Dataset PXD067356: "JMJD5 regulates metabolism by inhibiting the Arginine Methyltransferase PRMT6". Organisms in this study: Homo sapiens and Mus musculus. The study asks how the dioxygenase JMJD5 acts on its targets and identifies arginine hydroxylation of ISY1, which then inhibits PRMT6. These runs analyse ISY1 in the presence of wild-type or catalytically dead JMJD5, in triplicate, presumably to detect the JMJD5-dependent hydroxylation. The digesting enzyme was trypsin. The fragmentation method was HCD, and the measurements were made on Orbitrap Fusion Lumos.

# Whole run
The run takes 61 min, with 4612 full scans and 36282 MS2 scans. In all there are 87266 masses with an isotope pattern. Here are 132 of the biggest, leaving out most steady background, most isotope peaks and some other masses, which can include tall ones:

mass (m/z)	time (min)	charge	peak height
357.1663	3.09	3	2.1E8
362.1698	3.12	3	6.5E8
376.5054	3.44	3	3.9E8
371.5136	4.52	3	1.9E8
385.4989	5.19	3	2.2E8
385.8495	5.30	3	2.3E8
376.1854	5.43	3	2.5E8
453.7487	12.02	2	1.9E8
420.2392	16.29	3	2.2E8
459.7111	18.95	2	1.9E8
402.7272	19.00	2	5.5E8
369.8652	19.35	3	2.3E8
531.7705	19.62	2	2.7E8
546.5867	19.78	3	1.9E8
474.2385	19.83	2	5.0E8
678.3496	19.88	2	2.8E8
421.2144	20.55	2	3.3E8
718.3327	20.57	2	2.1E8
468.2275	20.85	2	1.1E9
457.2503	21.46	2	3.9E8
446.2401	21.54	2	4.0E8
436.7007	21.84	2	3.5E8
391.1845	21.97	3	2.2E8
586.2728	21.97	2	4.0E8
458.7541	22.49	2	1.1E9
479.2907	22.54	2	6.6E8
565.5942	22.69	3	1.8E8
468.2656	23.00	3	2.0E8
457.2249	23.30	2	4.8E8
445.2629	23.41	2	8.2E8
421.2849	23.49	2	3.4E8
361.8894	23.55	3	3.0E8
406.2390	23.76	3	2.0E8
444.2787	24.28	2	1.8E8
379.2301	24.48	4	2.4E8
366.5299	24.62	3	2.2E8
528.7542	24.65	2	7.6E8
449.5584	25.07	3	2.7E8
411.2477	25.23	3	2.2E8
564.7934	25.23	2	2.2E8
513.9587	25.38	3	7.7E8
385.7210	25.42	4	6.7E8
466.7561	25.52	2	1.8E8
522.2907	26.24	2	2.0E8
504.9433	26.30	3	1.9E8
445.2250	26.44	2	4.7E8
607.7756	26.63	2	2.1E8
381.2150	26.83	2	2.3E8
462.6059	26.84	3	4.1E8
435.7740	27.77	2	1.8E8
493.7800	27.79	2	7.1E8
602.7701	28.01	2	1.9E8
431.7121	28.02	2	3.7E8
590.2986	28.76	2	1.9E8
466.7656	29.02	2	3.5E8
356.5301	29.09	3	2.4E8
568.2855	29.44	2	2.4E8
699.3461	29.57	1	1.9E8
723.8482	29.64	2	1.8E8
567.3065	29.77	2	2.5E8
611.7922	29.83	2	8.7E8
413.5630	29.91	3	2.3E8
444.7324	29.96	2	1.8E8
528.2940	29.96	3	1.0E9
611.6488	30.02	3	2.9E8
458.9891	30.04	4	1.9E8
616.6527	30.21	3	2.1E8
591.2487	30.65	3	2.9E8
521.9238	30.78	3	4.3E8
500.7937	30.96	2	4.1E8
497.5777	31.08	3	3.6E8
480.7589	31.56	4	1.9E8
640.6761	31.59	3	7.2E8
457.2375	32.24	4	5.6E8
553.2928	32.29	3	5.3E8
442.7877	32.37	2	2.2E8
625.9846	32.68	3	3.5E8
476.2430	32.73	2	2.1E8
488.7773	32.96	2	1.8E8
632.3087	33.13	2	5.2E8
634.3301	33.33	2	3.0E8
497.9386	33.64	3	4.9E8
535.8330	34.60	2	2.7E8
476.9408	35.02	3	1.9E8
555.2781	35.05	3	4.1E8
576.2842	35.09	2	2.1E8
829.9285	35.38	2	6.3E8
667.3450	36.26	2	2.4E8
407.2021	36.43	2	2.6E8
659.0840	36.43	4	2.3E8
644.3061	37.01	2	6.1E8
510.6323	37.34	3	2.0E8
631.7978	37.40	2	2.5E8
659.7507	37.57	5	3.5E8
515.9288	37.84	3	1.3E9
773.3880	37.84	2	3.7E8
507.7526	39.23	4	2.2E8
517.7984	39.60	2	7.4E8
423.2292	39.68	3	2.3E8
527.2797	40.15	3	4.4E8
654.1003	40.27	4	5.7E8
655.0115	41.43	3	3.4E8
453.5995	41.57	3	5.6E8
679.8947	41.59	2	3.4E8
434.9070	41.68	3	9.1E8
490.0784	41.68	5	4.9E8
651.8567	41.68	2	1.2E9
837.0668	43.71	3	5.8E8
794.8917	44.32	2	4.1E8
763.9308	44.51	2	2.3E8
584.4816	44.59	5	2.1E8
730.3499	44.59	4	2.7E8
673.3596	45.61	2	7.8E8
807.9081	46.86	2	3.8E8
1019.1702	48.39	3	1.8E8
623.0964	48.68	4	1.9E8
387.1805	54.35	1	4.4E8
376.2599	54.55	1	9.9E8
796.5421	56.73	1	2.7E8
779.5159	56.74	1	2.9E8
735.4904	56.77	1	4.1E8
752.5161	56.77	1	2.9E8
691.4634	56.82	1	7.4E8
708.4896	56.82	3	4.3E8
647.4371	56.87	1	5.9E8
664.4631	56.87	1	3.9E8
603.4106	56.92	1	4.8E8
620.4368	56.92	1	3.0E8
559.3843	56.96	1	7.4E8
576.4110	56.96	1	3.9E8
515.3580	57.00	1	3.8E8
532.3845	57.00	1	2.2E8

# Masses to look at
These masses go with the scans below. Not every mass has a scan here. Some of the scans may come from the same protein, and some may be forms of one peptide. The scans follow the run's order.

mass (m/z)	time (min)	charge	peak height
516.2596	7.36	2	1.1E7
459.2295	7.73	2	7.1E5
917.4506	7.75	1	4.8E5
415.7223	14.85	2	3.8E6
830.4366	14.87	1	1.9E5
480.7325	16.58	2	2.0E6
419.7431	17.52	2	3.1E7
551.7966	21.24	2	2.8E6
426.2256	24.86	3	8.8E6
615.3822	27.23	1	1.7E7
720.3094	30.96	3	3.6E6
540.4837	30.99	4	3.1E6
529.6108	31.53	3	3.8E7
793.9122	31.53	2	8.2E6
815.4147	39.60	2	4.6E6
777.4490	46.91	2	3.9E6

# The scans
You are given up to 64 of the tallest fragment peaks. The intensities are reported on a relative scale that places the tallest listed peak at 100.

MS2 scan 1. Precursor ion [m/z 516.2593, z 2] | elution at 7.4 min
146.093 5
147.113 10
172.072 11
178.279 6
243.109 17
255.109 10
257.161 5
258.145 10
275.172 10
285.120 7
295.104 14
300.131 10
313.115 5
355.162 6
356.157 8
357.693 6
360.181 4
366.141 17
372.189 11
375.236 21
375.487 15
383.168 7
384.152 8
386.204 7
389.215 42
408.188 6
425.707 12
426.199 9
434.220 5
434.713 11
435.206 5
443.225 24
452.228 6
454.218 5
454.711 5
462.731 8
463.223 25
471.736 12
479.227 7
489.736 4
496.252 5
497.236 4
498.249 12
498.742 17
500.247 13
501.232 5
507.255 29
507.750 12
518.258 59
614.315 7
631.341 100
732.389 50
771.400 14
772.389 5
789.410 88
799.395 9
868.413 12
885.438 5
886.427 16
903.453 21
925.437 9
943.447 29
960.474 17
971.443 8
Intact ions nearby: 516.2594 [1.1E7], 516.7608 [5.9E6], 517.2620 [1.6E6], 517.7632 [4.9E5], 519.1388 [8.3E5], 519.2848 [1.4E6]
Best hit: AGNGTLENQK (99%)
Source protein: Nuclear factor of activated T-cells 5 (NFAT5, O94916)
Fragment ions:
146.093 5 n/a
147.113 10 y1
172.072 11 GN internal
178.279 6 n/a
243.109 17 b3
255.109 10 n/a
257.161 5 y2-H2O
258.145 10 y2-NH3
275.172 10 y2
285.120 7 n/a
295.104 14 n/a
300.131 10 b4
313.115 5 n/a
355.162 6 n/a
356.157 8 n/a
357.693 6 y6-H2O 2+
360.181 4 n/a
366.141 17 n/a
372.189 11 y3-NH3
375.236 21 n/a
375.487 15 n/a
383.168 7 b5-H2O
384.152 8 b5-NH3
386.204 7 y7-H2O 2+
389.215 42 y3
408.188 6 n/a
425.707 12 n/a
426.199 9 n/a
434.220 5 n/a
434.713 11 n/a
435.206 5 n/a
443.225 24 y8-H2O 2+
452.228 6 y8 2+
454.218 5 n/a
454.711 5 n/a
462.731 8 n/a
463.223 25 n/a
471.736 12 y9-H2O 2+
479.227 7 n/a
489.736 4 n/a
496.252 5 b6-H2O
497.236 4 b6-NH3
498.249 12 n/a
498.742 17 n/a
500.247 13 y4-H2O
501.232 5 y4-NH3
507.255 29 parent-H2O 2+
507.750 12 parent-NH3 2+
518.258 59 y4
614.315 7 y5-NH3
631.341 100 y5
732.389 50 y6
771.400 14 y7-H2O
772.389 5 y7-NH3
789.410 88 y7
799.395 9 n/a
868.413 12 n/a
885.438 5 y8-H2O
886.427 16 y8-NH3
903.453 21 y8
925.437 9 n/a
943.447 29 y9-NH3
960.474 17 y9
971.443 8 n/a

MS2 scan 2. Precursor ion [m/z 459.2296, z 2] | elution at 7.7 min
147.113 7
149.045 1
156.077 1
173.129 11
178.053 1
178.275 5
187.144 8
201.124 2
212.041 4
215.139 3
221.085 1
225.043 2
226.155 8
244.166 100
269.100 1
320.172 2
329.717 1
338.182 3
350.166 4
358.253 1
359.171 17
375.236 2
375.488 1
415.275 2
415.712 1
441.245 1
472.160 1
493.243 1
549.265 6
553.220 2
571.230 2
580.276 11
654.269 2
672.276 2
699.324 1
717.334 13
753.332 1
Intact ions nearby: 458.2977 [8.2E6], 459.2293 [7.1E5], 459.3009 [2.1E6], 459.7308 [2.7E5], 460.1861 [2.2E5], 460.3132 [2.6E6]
Best hit: SLHSC[+57.0215]SVK (99%)
Source protein: Nuclear factor of activated T-cells 5 (NFAT5, O94916)
Fragment ions:
147.113 7 y1
149.045 1 n/a
156.077 1 n/a
173.129 11 a2
178.053 1 n/a
178.275 5 n/a
187.144 8 n/a
201.124 2 b2
212.041 4 n/a
215.139 3 n/a
221.085 1 n/a
225.043 2 n/a
226.155 8 n/a
244.166 100 n/a
269.100 1 n/a
320.172 2 b3-H2O
329.717 1 n/a
338.182 3 b3
350.166 4 y6-H2O 2+
358.253 1 n/a
359.171 17 y6 2+
375.236 2 n/a
375.488 1 n/a
415.275 2 n/a
415.712 1 y7 2+
441.245 1 n/a
472.160 1 HSC[+57.0215]S internal
493.243 1 y4
549.265 6 n/a
553.220 2 n/a
571.230 2 n/a
580.276 11 y5
654.269 2 b6-H2O
672.276 2 b6
699.324 1 y6-H2O
717.334 13 y6
753.332 1 b7-H2O

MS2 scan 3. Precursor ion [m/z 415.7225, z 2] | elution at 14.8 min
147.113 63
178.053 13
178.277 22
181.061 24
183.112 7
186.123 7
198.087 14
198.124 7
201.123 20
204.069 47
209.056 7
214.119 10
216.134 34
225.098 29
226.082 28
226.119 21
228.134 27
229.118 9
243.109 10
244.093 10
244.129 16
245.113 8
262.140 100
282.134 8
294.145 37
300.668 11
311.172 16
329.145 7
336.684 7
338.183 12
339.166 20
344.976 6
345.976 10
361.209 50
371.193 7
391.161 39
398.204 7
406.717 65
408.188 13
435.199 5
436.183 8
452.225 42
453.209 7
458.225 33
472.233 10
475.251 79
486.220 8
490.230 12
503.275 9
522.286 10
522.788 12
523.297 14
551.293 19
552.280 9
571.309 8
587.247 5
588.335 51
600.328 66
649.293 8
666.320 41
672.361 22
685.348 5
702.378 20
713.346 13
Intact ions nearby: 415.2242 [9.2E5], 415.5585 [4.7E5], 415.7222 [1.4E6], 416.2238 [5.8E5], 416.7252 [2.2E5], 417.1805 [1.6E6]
Best hit: QNLNVDK (99%)
Source protein: Hyaluronan mediated motility receptor (HMMR, O75330)
Fragment ions:
147.113 63 y1
178.053 13 n/a
178.277 22 n/a
181.061 24 n/a
183.112 7 n/a
186.123 7 NV-CO internal
198.087 14 n/a
198.124 7 n/a
201.123 20 n/a
204.069 47 n/a
209.056 7 n/a
214.119 10 NV internal
216.134 34 n/a
225.098 29 b2-H2O
226.082 28 b2-NH3
226.119 21 n/a
228.134 27 NL internal
229.118 9 n/a
243.109 10 b2
244.093 10 n/a
244.129 16 y2-H2O
245.113 8 y2-NH3
262.140 100 y2
282.134 8 n/a
294.145 37 n/a
300.668 11 n/a
311.172 16 n/a
329.145 7 NVD internal
336.684 7 n/a
338.183 12 b3-H2O
339.166 20 b3-NH3
344.976 6 n/a
345.976 10 n/a
361.209 50 y3
371.193 7 n/a
391.161 39 n/a
398.204 7 n/a
406.717 65 parent-H2O 2+
408.188 13 n/a
435.199 5 n/a
436.183 8 n/a
452.225 42 b4-H2O
453.209 7 b4-NH3
458.225 33 y4-NH3
472.233 10 n/a
475.251 79 y4
486.220 8 n/a
490.230 12 n/a
503.275 9 n/a
522.286 10 n/a
522.788 12 n/a
523.297 14 n/a
551.293 19 b5-H2O
552.280 9 b5-NH3
571.309 8 y5-NH3
587.247 5 n/a
588.335 51 y5
600.328 66 n/a
649.293 8 n/a
666.320 41 b6-H2O
672.361 22 n/a
685.348 5 y6-NH3
702.378 20 y6
713.346 13 n/a

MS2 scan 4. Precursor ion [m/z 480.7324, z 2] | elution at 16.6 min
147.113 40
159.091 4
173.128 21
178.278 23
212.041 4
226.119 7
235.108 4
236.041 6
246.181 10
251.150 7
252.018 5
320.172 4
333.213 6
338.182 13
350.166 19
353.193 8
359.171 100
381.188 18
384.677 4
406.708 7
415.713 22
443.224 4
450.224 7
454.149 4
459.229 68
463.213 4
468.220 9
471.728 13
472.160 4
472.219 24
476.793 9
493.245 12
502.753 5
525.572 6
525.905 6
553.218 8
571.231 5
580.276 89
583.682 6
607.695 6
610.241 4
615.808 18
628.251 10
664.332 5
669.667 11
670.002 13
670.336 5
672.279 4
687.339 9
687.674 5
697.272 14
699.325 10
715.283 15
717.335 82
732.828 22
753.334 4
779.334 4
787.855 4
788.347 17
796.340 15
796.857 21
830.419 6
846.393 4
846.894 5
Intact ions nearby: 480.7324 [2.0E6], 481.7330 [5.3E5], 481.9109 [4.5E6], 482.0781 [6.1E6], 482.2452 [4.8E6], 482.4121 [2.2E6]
Compared with scan 2, this peptide measures about 43.01 Da heavier. Recurring here: scan 2's y1, y4, y5, y6, y6 2+ and y7 2+. Shifted by that mass: that scan's b3 to 381.188, b6 to 715.283.
Best hit: [+43.0058]-SLHSC[+57.0215]SVK (90%)
Source protein: Nuclear factor of activated T-cells 5 (NFAT5, O94916)
Fragment ions:
147.113 40 y1
159.091 4 n/a
173.128 21 n/a
178.278 23 n/a
212.041 4 n/a
226.119 7 b2-H2O
235.108 4 n/a
236.041 6 n/a
246.181 10 y2
251.150 7 LH internal
252.018 5 n/a
320.172 4 LHS-H2O internal
333.213 6 y3
338.182 13 LHS internal
350.166 19 y6-H2O 2+
353.193 8 a3
359.171 100 y6 2+
381.188 18 b3
384.677 4 n/a
406.708 7 y7-H2O 2+
415.713 22 y7 2+
443.224 4 n/a
450.224 7 n/a
454.149 4 n/a
459.229 68 n/a
463.213 4 n/a
468.220 9 b4
471.728 13 parent-H2O 2+
472.160 4 HSC[+57.0215]S internal
472.219 24 parent-NH3 2+
476.793 9 n/a
493.245 12 y4
502.753 5 n/a
525.572 6 n/a
525.905 6 n/a
553.218 8 n/a
571.231 5 n/a
580.276 89 y5
583.682 6 n/a
607.695 6 n/a
610.241 4 b5-H2O
615.808 18 n/a
628.251 10 b5
664.332 5 n/a
669.667 11 n/a
670.002 13 n/a
670.336 5 n/a
672.279 4 n/a
687.339 9 n/a
687.674 5 n/a
697.272 14 b6-H2O
699.325 10 y6-H2O
715.283 15 b6
717.335 82 y6
732.828 22 n/a
753.334 4 n/a
779.334 4 n/a
787.855 4 n/a
788.347 17 n/a
796.340 15 b7-H2O
796.857 21 n/a
830.419 6 y7
846.393 4 n/a
846.894 5 n/a

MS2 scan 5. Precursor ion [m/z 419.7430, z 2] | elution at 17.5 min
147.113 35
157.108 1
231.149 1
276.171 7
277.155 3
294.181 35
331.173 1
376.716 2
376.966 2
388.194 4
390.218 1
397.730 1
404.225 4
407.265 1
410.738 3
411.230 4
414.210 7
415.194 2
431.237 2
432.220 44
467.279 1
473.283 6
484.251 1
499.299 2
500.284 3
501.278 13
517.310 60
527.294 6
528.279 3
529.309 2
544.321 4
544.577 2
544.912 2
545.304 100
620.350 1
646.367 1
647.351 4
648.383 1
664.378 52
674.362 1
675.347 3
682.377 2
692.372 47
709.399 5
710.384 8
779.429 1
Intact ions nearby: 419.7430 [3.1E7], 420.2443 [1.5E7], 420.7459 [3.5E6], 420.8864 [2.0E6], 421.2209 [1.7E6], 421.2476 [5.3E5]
Best hit: RSSTIFK (99%)
Source protein: Nuclear factor of activated T-cells 5 (NFAT5, O94916)
Fragment ions:
147.113 35 y1
157.108 1 n/a
231.149 1 n/a
276.171 7 y2-H2O
277.155 3 y2-NH3
294.181 35 y2
331.173 1 b3
376.716 2 n/a
376.966 2 n/a
388.194 4 n/a
390.218 1 n/a
397.730 1 n/a
404.225 4 a4
407.265 1 y3
410.738 3 parent-H2O 2+
411.230 4 parent-NH3 2+
414.210 7 b4-H2O
415.194 2 b4-NH3
431.237 2 n/a
432.220 44 b4
467.279 1 n/a
473.283 6 n/a
484.251 1 n/a
499.299 2 n/a
500.284 3 n/a
501.278 13 n/a
517.310 60 a5
527.294 6 b5-H2O
528.279 3 b5-NH3
529.309 2 n/a
544.321 4 n/a
544.577 2 n/a
544.912 2 n/a
545.304 100 b5
620.350 1 n/a
646.367 1 n/a
647.351 4 n/a
648.383 1 n/a
664.378 52 a6
674.362 1 b6-H2O
675.347 3 b6-NH3
682.377 2 y6
692.372 47 b6
709.399 5 n/a
710.384 8 n/a
779.429 1 n/a

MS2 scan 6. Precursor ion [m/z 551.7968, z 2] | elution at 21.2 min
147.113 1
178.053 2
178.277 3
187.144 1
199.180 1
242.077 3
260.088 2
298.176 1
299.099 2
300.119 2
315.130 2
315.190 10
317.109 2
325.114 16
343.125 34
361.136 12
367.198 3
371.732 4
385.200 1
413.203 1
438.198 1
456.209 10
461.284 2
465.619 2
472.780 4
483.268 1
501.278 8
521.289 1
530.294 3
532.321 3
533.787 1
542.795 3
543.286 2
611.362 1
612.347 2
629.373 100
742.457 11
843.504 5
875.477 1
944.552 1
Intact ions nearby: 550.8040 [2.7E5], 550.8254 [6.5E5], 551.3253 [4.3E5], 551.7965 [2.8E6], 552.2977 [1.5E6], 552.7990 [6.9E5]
Best hit: [+43.0058]-DTTLPASARK (85%)
Source protein: Hyaluronan mediated motility receptor (HMMR, O75330)
Fragment ions:
147.113 1 y1
178.053 2 n/a
178.277 3 n/a
187.144 1 n/a
199.180 1 n/a
242.077 3 b2-H2O
260.088 2 b2
298.176 1 n/a
299.099 2 n/a
300.119 2 n/a
315.130 2 n/a
315.190 10 y6 2+
317.109 2 n/a
325.114 16 n/a
343.125 34 b3-H2O
361.136 12 b3
367.198 3 n/a
371.732 4 y7 2+
385.200 1 n/a
413.203 1 n/a
438.198 1 n/a
456.209 10 b4-H2O
461.284 2 y4
465.619 2 n/a
472.780 4 y9 2+
483.268 1 PASAR internal
501.278 8 n/a
521.289 1 n/a
530.294 3 n/a
532.321 3 y5
533.787 1 n/a
542.795 3 parent-H2O 2+
543.286 2 parent-NH3 2+
611.362 1 y6-H2O
612.347 2 y6-NH3
629.373 100 y6
742.457 11 y7
843.504 5 y8
875.477 1 n/a
944.552 1 y9

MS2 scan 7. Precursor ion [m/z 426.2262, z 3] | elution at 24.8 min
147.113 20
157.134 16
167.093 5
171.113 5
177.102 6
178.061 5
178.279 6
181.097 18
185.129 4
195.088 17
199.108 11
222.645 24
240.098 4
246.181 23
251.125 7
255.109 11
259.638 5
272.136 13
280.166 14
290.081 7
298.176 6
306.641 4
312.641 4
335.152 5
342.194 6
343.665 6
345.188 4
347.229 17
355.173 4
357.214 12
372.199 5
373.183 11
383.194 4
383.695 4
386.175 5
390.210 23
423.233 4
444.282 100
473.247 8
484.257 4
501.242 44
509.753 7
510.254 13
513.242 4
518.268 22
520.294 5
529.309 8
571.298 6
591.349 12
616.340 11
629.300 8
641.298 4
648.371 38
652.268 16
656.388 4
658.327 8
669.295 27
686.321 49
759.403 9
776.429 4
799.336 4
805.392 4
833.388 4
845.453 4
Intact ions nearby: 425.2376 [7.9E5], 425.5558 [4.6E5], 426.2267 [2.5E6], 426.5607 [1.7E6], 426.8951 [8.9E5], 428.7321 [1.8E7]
Best hit: DRTQQGFPTVK (99%)
Source protein: Nuclear factor of activated T-cells 5 (NFAT5, O94916)
Fragment ions:
147.113 20 y1
157.134 16 n/a
167.093 5 n/a
171.113 5 PT-CO internal
177.102 6 n/a
178.061 5 n/a
178.279 6 n/a
181.097 18 PT-H2O internal
185.129 4 n/a
195.088 17 n/a
199.108 11 PT internal
222.645 24 y4 2+
240.098 4 n/a
246.181 23 y2
251.125 7 b4 2+
255.109 11 b2-NH3
259.638 5 n/a
272.136 13 b2
280.166 14 PTV-H2O internal
290.081 7 n/a
298.176 6 PTV internal
306.641 4 b5-NH3 2+
312.641 4 n/a
335.152 5 b6-NH3 2+
342.194 6 n/a
343.665 6 b6 2+
345.188 4 a3
347.229 17 y3
355.173 4 b3-H2O
357.214 12 n/a
372.199 5 n/a
373.183 11 b3
383.194 4 n/a
383.695 4 n/a
386.175 5 n/a
390.210 23 n/a
423.233 4 n/a
444.282 100 y4
473.247 8 a4
484.257 4 n/a
501.242 44 b4
509.753 7 n/a
510.254 13 n/a
513.242 4 n/a
518.268 22 n/a
520.294 5 n/a
529.309 8 n/a
571.298 6 n/a
591.349 12 y5
616.340 11 n/a
629.300 8 b5
641.298 4 n/a
648.371 38 y6
652.268 16 n/a
656.388 4 n/a
658.327 8 a6
669.295 27 b6-NH3
686.321 49 b6
759.403 9 y7-NH3
776.429 4 y7
799.336 4 n/a
805.392 4 a7
833.388 4 b7
845.453 4 n/a

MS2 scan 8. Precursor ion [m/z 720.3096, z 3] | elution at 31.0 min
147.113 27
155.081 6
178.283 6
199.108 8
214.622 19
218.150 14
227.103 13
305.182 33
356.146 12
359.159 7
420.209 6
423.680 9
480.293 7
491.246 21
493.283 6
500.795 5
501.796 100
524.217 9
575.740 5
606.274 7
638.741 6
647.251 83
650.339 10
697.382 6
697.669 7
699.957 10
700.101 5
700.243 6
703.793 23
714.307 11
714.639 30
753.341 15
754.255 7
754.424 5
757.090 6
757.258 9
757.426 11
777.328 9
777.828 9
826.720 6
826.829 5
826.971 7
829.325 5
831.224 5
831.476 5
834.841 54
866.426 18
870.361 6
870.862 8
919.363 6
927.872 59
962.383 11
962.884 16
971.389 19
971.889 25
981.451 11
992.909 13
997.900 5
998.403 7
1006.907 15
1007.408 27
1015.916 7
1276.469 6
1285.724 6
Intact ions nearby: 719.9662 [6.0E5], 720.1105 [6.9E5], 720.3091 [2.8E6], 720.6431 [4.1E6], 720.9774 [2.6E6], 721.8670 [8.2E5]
Best hit: RRDC[+57.0215]EESNMDIFDADSAK (99%)
Source protein: Nuclear factor of activated T-cells 5 (NFAT5, O94916)
Fragment ions:
147.113 27 y1
155.081 6 n/a
178.283 6 n/a
199.108 8 n/a
214.622 19 b3 2+
218.150 14 y2
227.103 13 n/a
305.182 33 y3
356.146 12 n/a
359.159 7 b5 2+
420.209 6 y4
423.680 9 b6 2+
480.293 7 n/a
491.246 21 y5
493.283 6 n/a
500.795 5 n/a
501.796 100 n/a
524.217 9 b8 2+
575.740 5 n/a
606.274 7 y6
638.741 6 b10-NH3 2+
647.251 83 b10 2+
650.339 10 n/a
697.382 6 n/a
697.669 7 n/a
699.957 10 n/a
700.101 5 n/a
700.243 6 n/a
703.793 23 b11 2+
714.307 11 parent-H2O 3+
714.639 30 parent-NH3 3+
753.341 15 y7
754.255 7 n/a
754.424 5 n/a
757.090 6 n/a
757.258 9 n/a
757.426 11 n/a
777.328 9 b12 2+
777.828 9 b12 2+ iso1
826.720 6 n/a
826.829 5 n/a
826.971 7 n/a
829.325 5 b6-NH3
831.224 5 n/a
831.476 5 n/a
834.841 54 b13 2+
866.426 18 y8
870.361 6 b14 2+
870.862 8 b14 2+ iso1
919.363 6 b15-NH3 2+
927.872 59 b15 2+
962.383 11 b16-H2O 2+
962.884 16 b16-NH3 2+
971.389 19 b16 2+
971.889 25 b16 2+ iso1
981.451 11 y9
992.909 13 y17-H2O 2+
997.900 5 b17-H2O 2+
998.403 7 b17-NH3 2+
1006.907 15 b17 2+
1007.408 27 b17 2+ iso1
1015.916 7 n/a
1276.469 6 b10-NH3
1285.724 6 n/a

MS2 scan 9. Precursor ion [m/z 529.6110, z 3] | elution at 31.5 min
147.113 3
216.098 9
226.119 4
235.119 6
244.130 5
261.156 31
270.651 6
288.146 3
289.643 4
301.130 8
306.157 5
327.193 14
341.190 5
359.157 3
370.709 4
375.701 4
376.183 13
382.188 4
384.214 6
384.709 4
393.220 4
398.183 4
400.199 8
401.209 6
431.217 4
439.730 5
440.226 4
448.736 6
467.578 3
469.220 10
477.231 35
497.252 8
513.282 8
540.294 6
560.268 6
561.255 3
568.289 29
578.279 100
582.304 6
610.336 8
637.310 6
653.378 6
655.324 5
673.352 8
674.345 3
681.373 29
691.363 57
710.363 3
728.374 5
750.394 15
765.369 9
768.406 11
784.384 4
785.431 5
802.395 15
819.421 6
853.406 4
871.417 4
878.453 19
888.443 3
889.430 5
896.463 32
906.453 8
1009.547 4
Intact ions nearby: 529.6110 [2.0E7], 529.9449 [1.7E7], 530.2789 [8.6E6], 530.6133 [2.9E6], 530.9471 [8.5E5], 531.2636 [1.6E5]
Best hit: APHYVLSQLTTDNK (99%)
Source protein: Nuclear factor of activated T-cells 5 (NFAT5, O94916)
Fragment ions:
147.113 3 y1
216.098 9 SQ internal
226.119 4 n/a
235.119 6 PH internal
244.130 5 y2-NH3
261.156 31 y2
270.651 6 n/a
288.146 3 b3-H2O
289.643 4 y5 2+
301.130 8 HY internal
306.157 5 b3
327.193 14 n/a
341.190 5 b6 2+
359.157 3 y3-NH3
370.709 4 n/a
375.701 4 b7-H2O 2+
376.183 13 y3
382.188 4 n/a
384.214 6 n/a
384.709 4 b7 2+
393.220 4 n/a
398.183 4 PHY internal
400.199 8 HYV internal
401.209 6 y7-H2O 2+
431.217 4 LTTD internal
439.730 5 b8-H2O 2+
440.226 4 b8-NH3 2+
448.736 6 b8 2+
467.578 3 n/a
469.220 10 b4
477.231 35 y4
497.252 8 PHYV internal
513.282 8 HYVL internal
540.294 6 a5
560.268 6 y5-H2O
561.255 3 y5-NH3
568.289 29 b5
578.279 100 y5
582.304 6 n/a
610.336 8 PHYVL internal
637.310 6 n/a
653.378 6 a6
655.324 5 b12-NH3 2+
673.352 8 y6-H2O
674.345 3 n/a
681.373 29 b6
691.363 57 y6
710.363 3 n/a
728.374 5 n/a
750.394 15 b7-H2O
765.369 9 n/a
768.406 11 b7
784.384 4 n/a
785.431 5 n/a
802.395 15 y7-NH3
819.421 6 y7
853.406 4 n/a
871.417 4 n/a
878.453 19 b8-H2O
888.443 3 y8-H2O
889.430 5 y8-NH3
896.463 32 b8
906.453 8 y8
1009.547 4 b9

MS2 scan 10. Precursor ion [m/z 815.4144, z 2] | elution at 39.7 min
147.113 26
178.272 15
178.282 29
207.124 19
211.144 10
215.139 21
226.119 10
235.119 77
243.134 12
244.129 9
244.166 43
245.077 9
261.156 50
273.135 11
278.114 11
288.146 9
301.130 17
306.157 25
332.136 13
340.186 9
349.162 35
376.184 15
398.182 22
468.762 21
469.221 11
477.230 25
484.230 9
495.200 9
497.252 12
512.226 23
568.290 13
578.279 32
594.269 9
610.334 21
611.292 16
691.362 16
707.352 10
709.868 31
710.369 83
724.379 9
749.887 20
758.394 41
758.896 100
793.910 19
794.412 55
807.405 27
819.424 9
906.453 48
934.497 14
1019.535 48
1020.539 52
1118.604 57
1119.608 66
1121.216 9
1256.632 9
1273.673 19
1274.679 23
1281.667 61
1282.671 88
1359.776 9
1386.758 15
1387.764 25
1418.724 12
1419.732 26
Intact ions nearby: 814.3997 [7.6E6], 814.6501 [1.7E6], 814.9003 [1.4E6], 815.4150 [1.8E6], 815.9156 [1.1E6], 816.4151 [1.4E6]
Compared with scan 9, the neutral mass is about 43.00 Da heavier. Recurring here: that scan's y1, y2, y3, y4, y5, y6, y7 and y8. Shifted by that mass: that scan's b3 to 349.162, b4 to 512.226, b5 to 611.292, b6 to 724.379.
Best hit: [+43.0058]-APHYVLSQLTTDNK (90%)
Source protein: Nuclear factor of activated T-cells 5 (NFAT5, O94916)
Fragment ions:
147.113 26 y1
178.272 15 n/a
178.282 29 n/a
207.124 19 n/a
211.144 10 n/a
215.139 21 n/a
226.119 10 n/a
235.119 77 n/a
243.134 12 n/a
244.129 9 y2-NH3
244.166 43 n/a
245.077 9 n/a
261.156 50 y2
273.135 11 n/a
278.114 11 n/a
288.146 9 n/a
301.130 17 n/a
306.157 25 n/a
332.136 13 n/a
340.186 9 n/a
349.162 35 b3
376.184 15 y3
398.182 22 PHY internal
468.762 21 n/a
469.221 11 n/a
477.230 25 y4
484.230 9 a4
495.200 9 n/a
497.252 12 PHYV internal
512.226 23 b4
568.290 13 n/a
578.279 32 y5
594.269 9 n/a
610.334 21 PHYVL internal
611.292 16 b5
691.362 16 y6
707.352 10 n/a
709.868 31 y12 2+
710.369 83 n/a
724.379 9 b6
749.887 20 y13-NH3 2+
758.394 41 y13 2+
758.896 100 n/a
793.910 19 n/a
794.412 55 n/a
807.405 27 n/a
819.424 9 y7
906.453 48 y8
934.497 14 n/a
1019.535 48 y9
1020.539 52 y9 iso1
1118.604 57 y10
1119.608 66 y10 iso1
1121.216 9 n/a
1256.632 9 n/a
1273.673 19 n/a
1274.679 23 n/a
1281.667 61 y11
1282.671 88 y11 iso1
1359.776 9 n/a
1386.758 15 n/a
1387.764 25 n/a
1418.724 12 y12
1419.732 26 n/a

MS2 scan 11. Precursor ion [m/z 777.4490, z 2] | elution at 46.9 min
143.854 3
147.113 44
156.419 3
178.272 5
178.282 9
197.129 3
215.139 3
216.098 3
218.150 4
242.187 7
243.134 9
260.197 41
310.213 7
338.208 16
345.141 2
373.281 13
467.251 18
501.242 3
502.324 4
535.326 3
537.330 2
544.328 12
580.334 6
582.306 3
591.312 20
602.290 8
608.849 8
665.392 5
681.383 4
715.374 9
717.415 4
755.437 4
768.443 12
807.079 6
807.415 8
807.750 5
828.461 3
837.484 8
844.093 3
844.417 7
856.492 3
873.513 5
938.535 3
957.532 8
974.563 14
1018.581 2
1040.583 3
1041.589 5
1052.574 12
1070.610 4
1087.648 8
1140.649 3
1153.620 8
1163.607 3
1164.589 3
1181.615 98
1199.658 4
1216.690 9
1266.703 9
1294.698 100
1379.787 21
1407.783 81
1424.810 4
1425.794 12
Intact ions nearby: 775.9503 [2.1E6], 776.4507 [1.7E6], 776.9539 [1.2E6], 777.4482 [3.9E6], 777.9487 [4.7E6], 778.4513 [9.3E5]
Best hit: [-17.0265]-QLIELTRTNELLK (99%)
Source protein: Hyaluronan mediated motility receptor (HMMR, O75330)
Fragment ions:
143.854 3 n/a
147.113 44 y1
156.419 3 n/a
178.272 5 n/a
178.282 9 n/a
197.129 3 a2
215.139 3 LT internal
216.098 3 TN internal
218.150 4 n/a
242.187 7 y2-H2O
243.134 9 IE internal
260.197 41 y2
310.213 7 a3
338.208 16 b3
345.141 2 TNE internal
373.281 13 y3
467.251 18 b4
501.242 3 RTNE internal
502.324 4 y4
535.326 3 y9-H2O 2+
537.330 2 n/a
544.328 12 y9 2+
580.334 6 b5
582.306 3 b10-H2O 2+
591.312 20 b10 2+
602.290 8 n/a
608.849 8 y10 2+
665.392 5 y11 2+
681.383 4 b6
715.374 9 n/a
717.415 4 y6
755.437 4 n/a
768.443 12 parent-H2O 2+
807.079 6 n/a
807.415 8 n/a
807.750 5 n/a
828.461 3 n/a
837.484 8 b7
844.093 3 n/a
844.417 7 n/a
856.492 3 y7-NH3
873.513 5 y7
938.535 3 b8
957.532 8 y8-NH3
974.563 14 y8
1018.581 2 n/a
1040.583 3 n/a
1041.589 5 n/a
1052.574 12 b9
1070.610 4 n/a
1087.648 8 y9
1140.649 3 n/a
1153.620 8 a10
1163.607 3 b10-H2O
1164.589 3 b10-NH3
1181.615 98 b10
1199.658 4 y10-NH3
1216.690 9 y10
1266.703 9 a11
1294.698 100 b11
1379.787 21 a12
1407.783 81 b12
1424.810 4 n/a
1425.794 12 n/a

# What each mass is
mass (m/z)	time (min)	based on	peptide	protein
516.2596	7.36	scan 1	AGNGTLENQK	NFAT5
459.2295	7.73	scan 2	SLHSC[+57.0215]SVK	NFAT5
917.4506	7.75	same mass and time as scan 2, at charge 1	SLHSC[+57.0215]SVK	NFAT5
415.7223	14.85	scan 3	QNLNVDK	HMMR
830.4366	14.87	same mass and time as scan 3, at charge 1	QNLNVDK	HMMR
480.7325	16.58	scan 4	[+43.0058]-SLHSC[+57.0215]SVK	NFAT5
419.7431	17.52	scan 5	RSSTIFK	NFAT5
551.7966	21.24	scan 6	[+43.0058]-DTTLPASARK	HMMR
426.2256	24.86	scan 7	DRTQQGFPTVK	NFAT5
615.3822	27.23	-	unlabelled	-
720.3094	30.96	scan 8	RRDC[+57.0215]EESNMDIFDADSAK	NFAT5
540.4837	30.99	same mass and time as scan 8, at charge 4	RRDC[+57.0215]EESNMDIFDADSAK	NFAT5
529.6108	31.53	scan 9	APHYVLSQLTTDNK	NFAT5
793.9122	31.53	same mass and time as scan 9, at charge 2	APHYVLSQLTTDNK	NFAT5
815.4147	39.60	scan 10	[+43.0058]-APHYVLSQLTTDNK	NFAT5
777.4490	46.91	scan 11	[-17.0265]-QLIELTRTNELLK	HMMR

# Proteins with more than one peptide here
- Scans 1, 2, 4, 5, 7, 8, 9 and 10: 6 peptides of Nuclear factor of activated T-cells 5 (NFAT5, O94916). These scans cover residues 214-245, 250-259, 307-317, 451-458 and 617-623 of its 1531 residues.
- Scans 3, 6 and 11: 3 peptides of Hyaluronan mediated motility receptor (HMMR, O75330). These scans cover residues 52-68 and 139-151 of its 724 residues.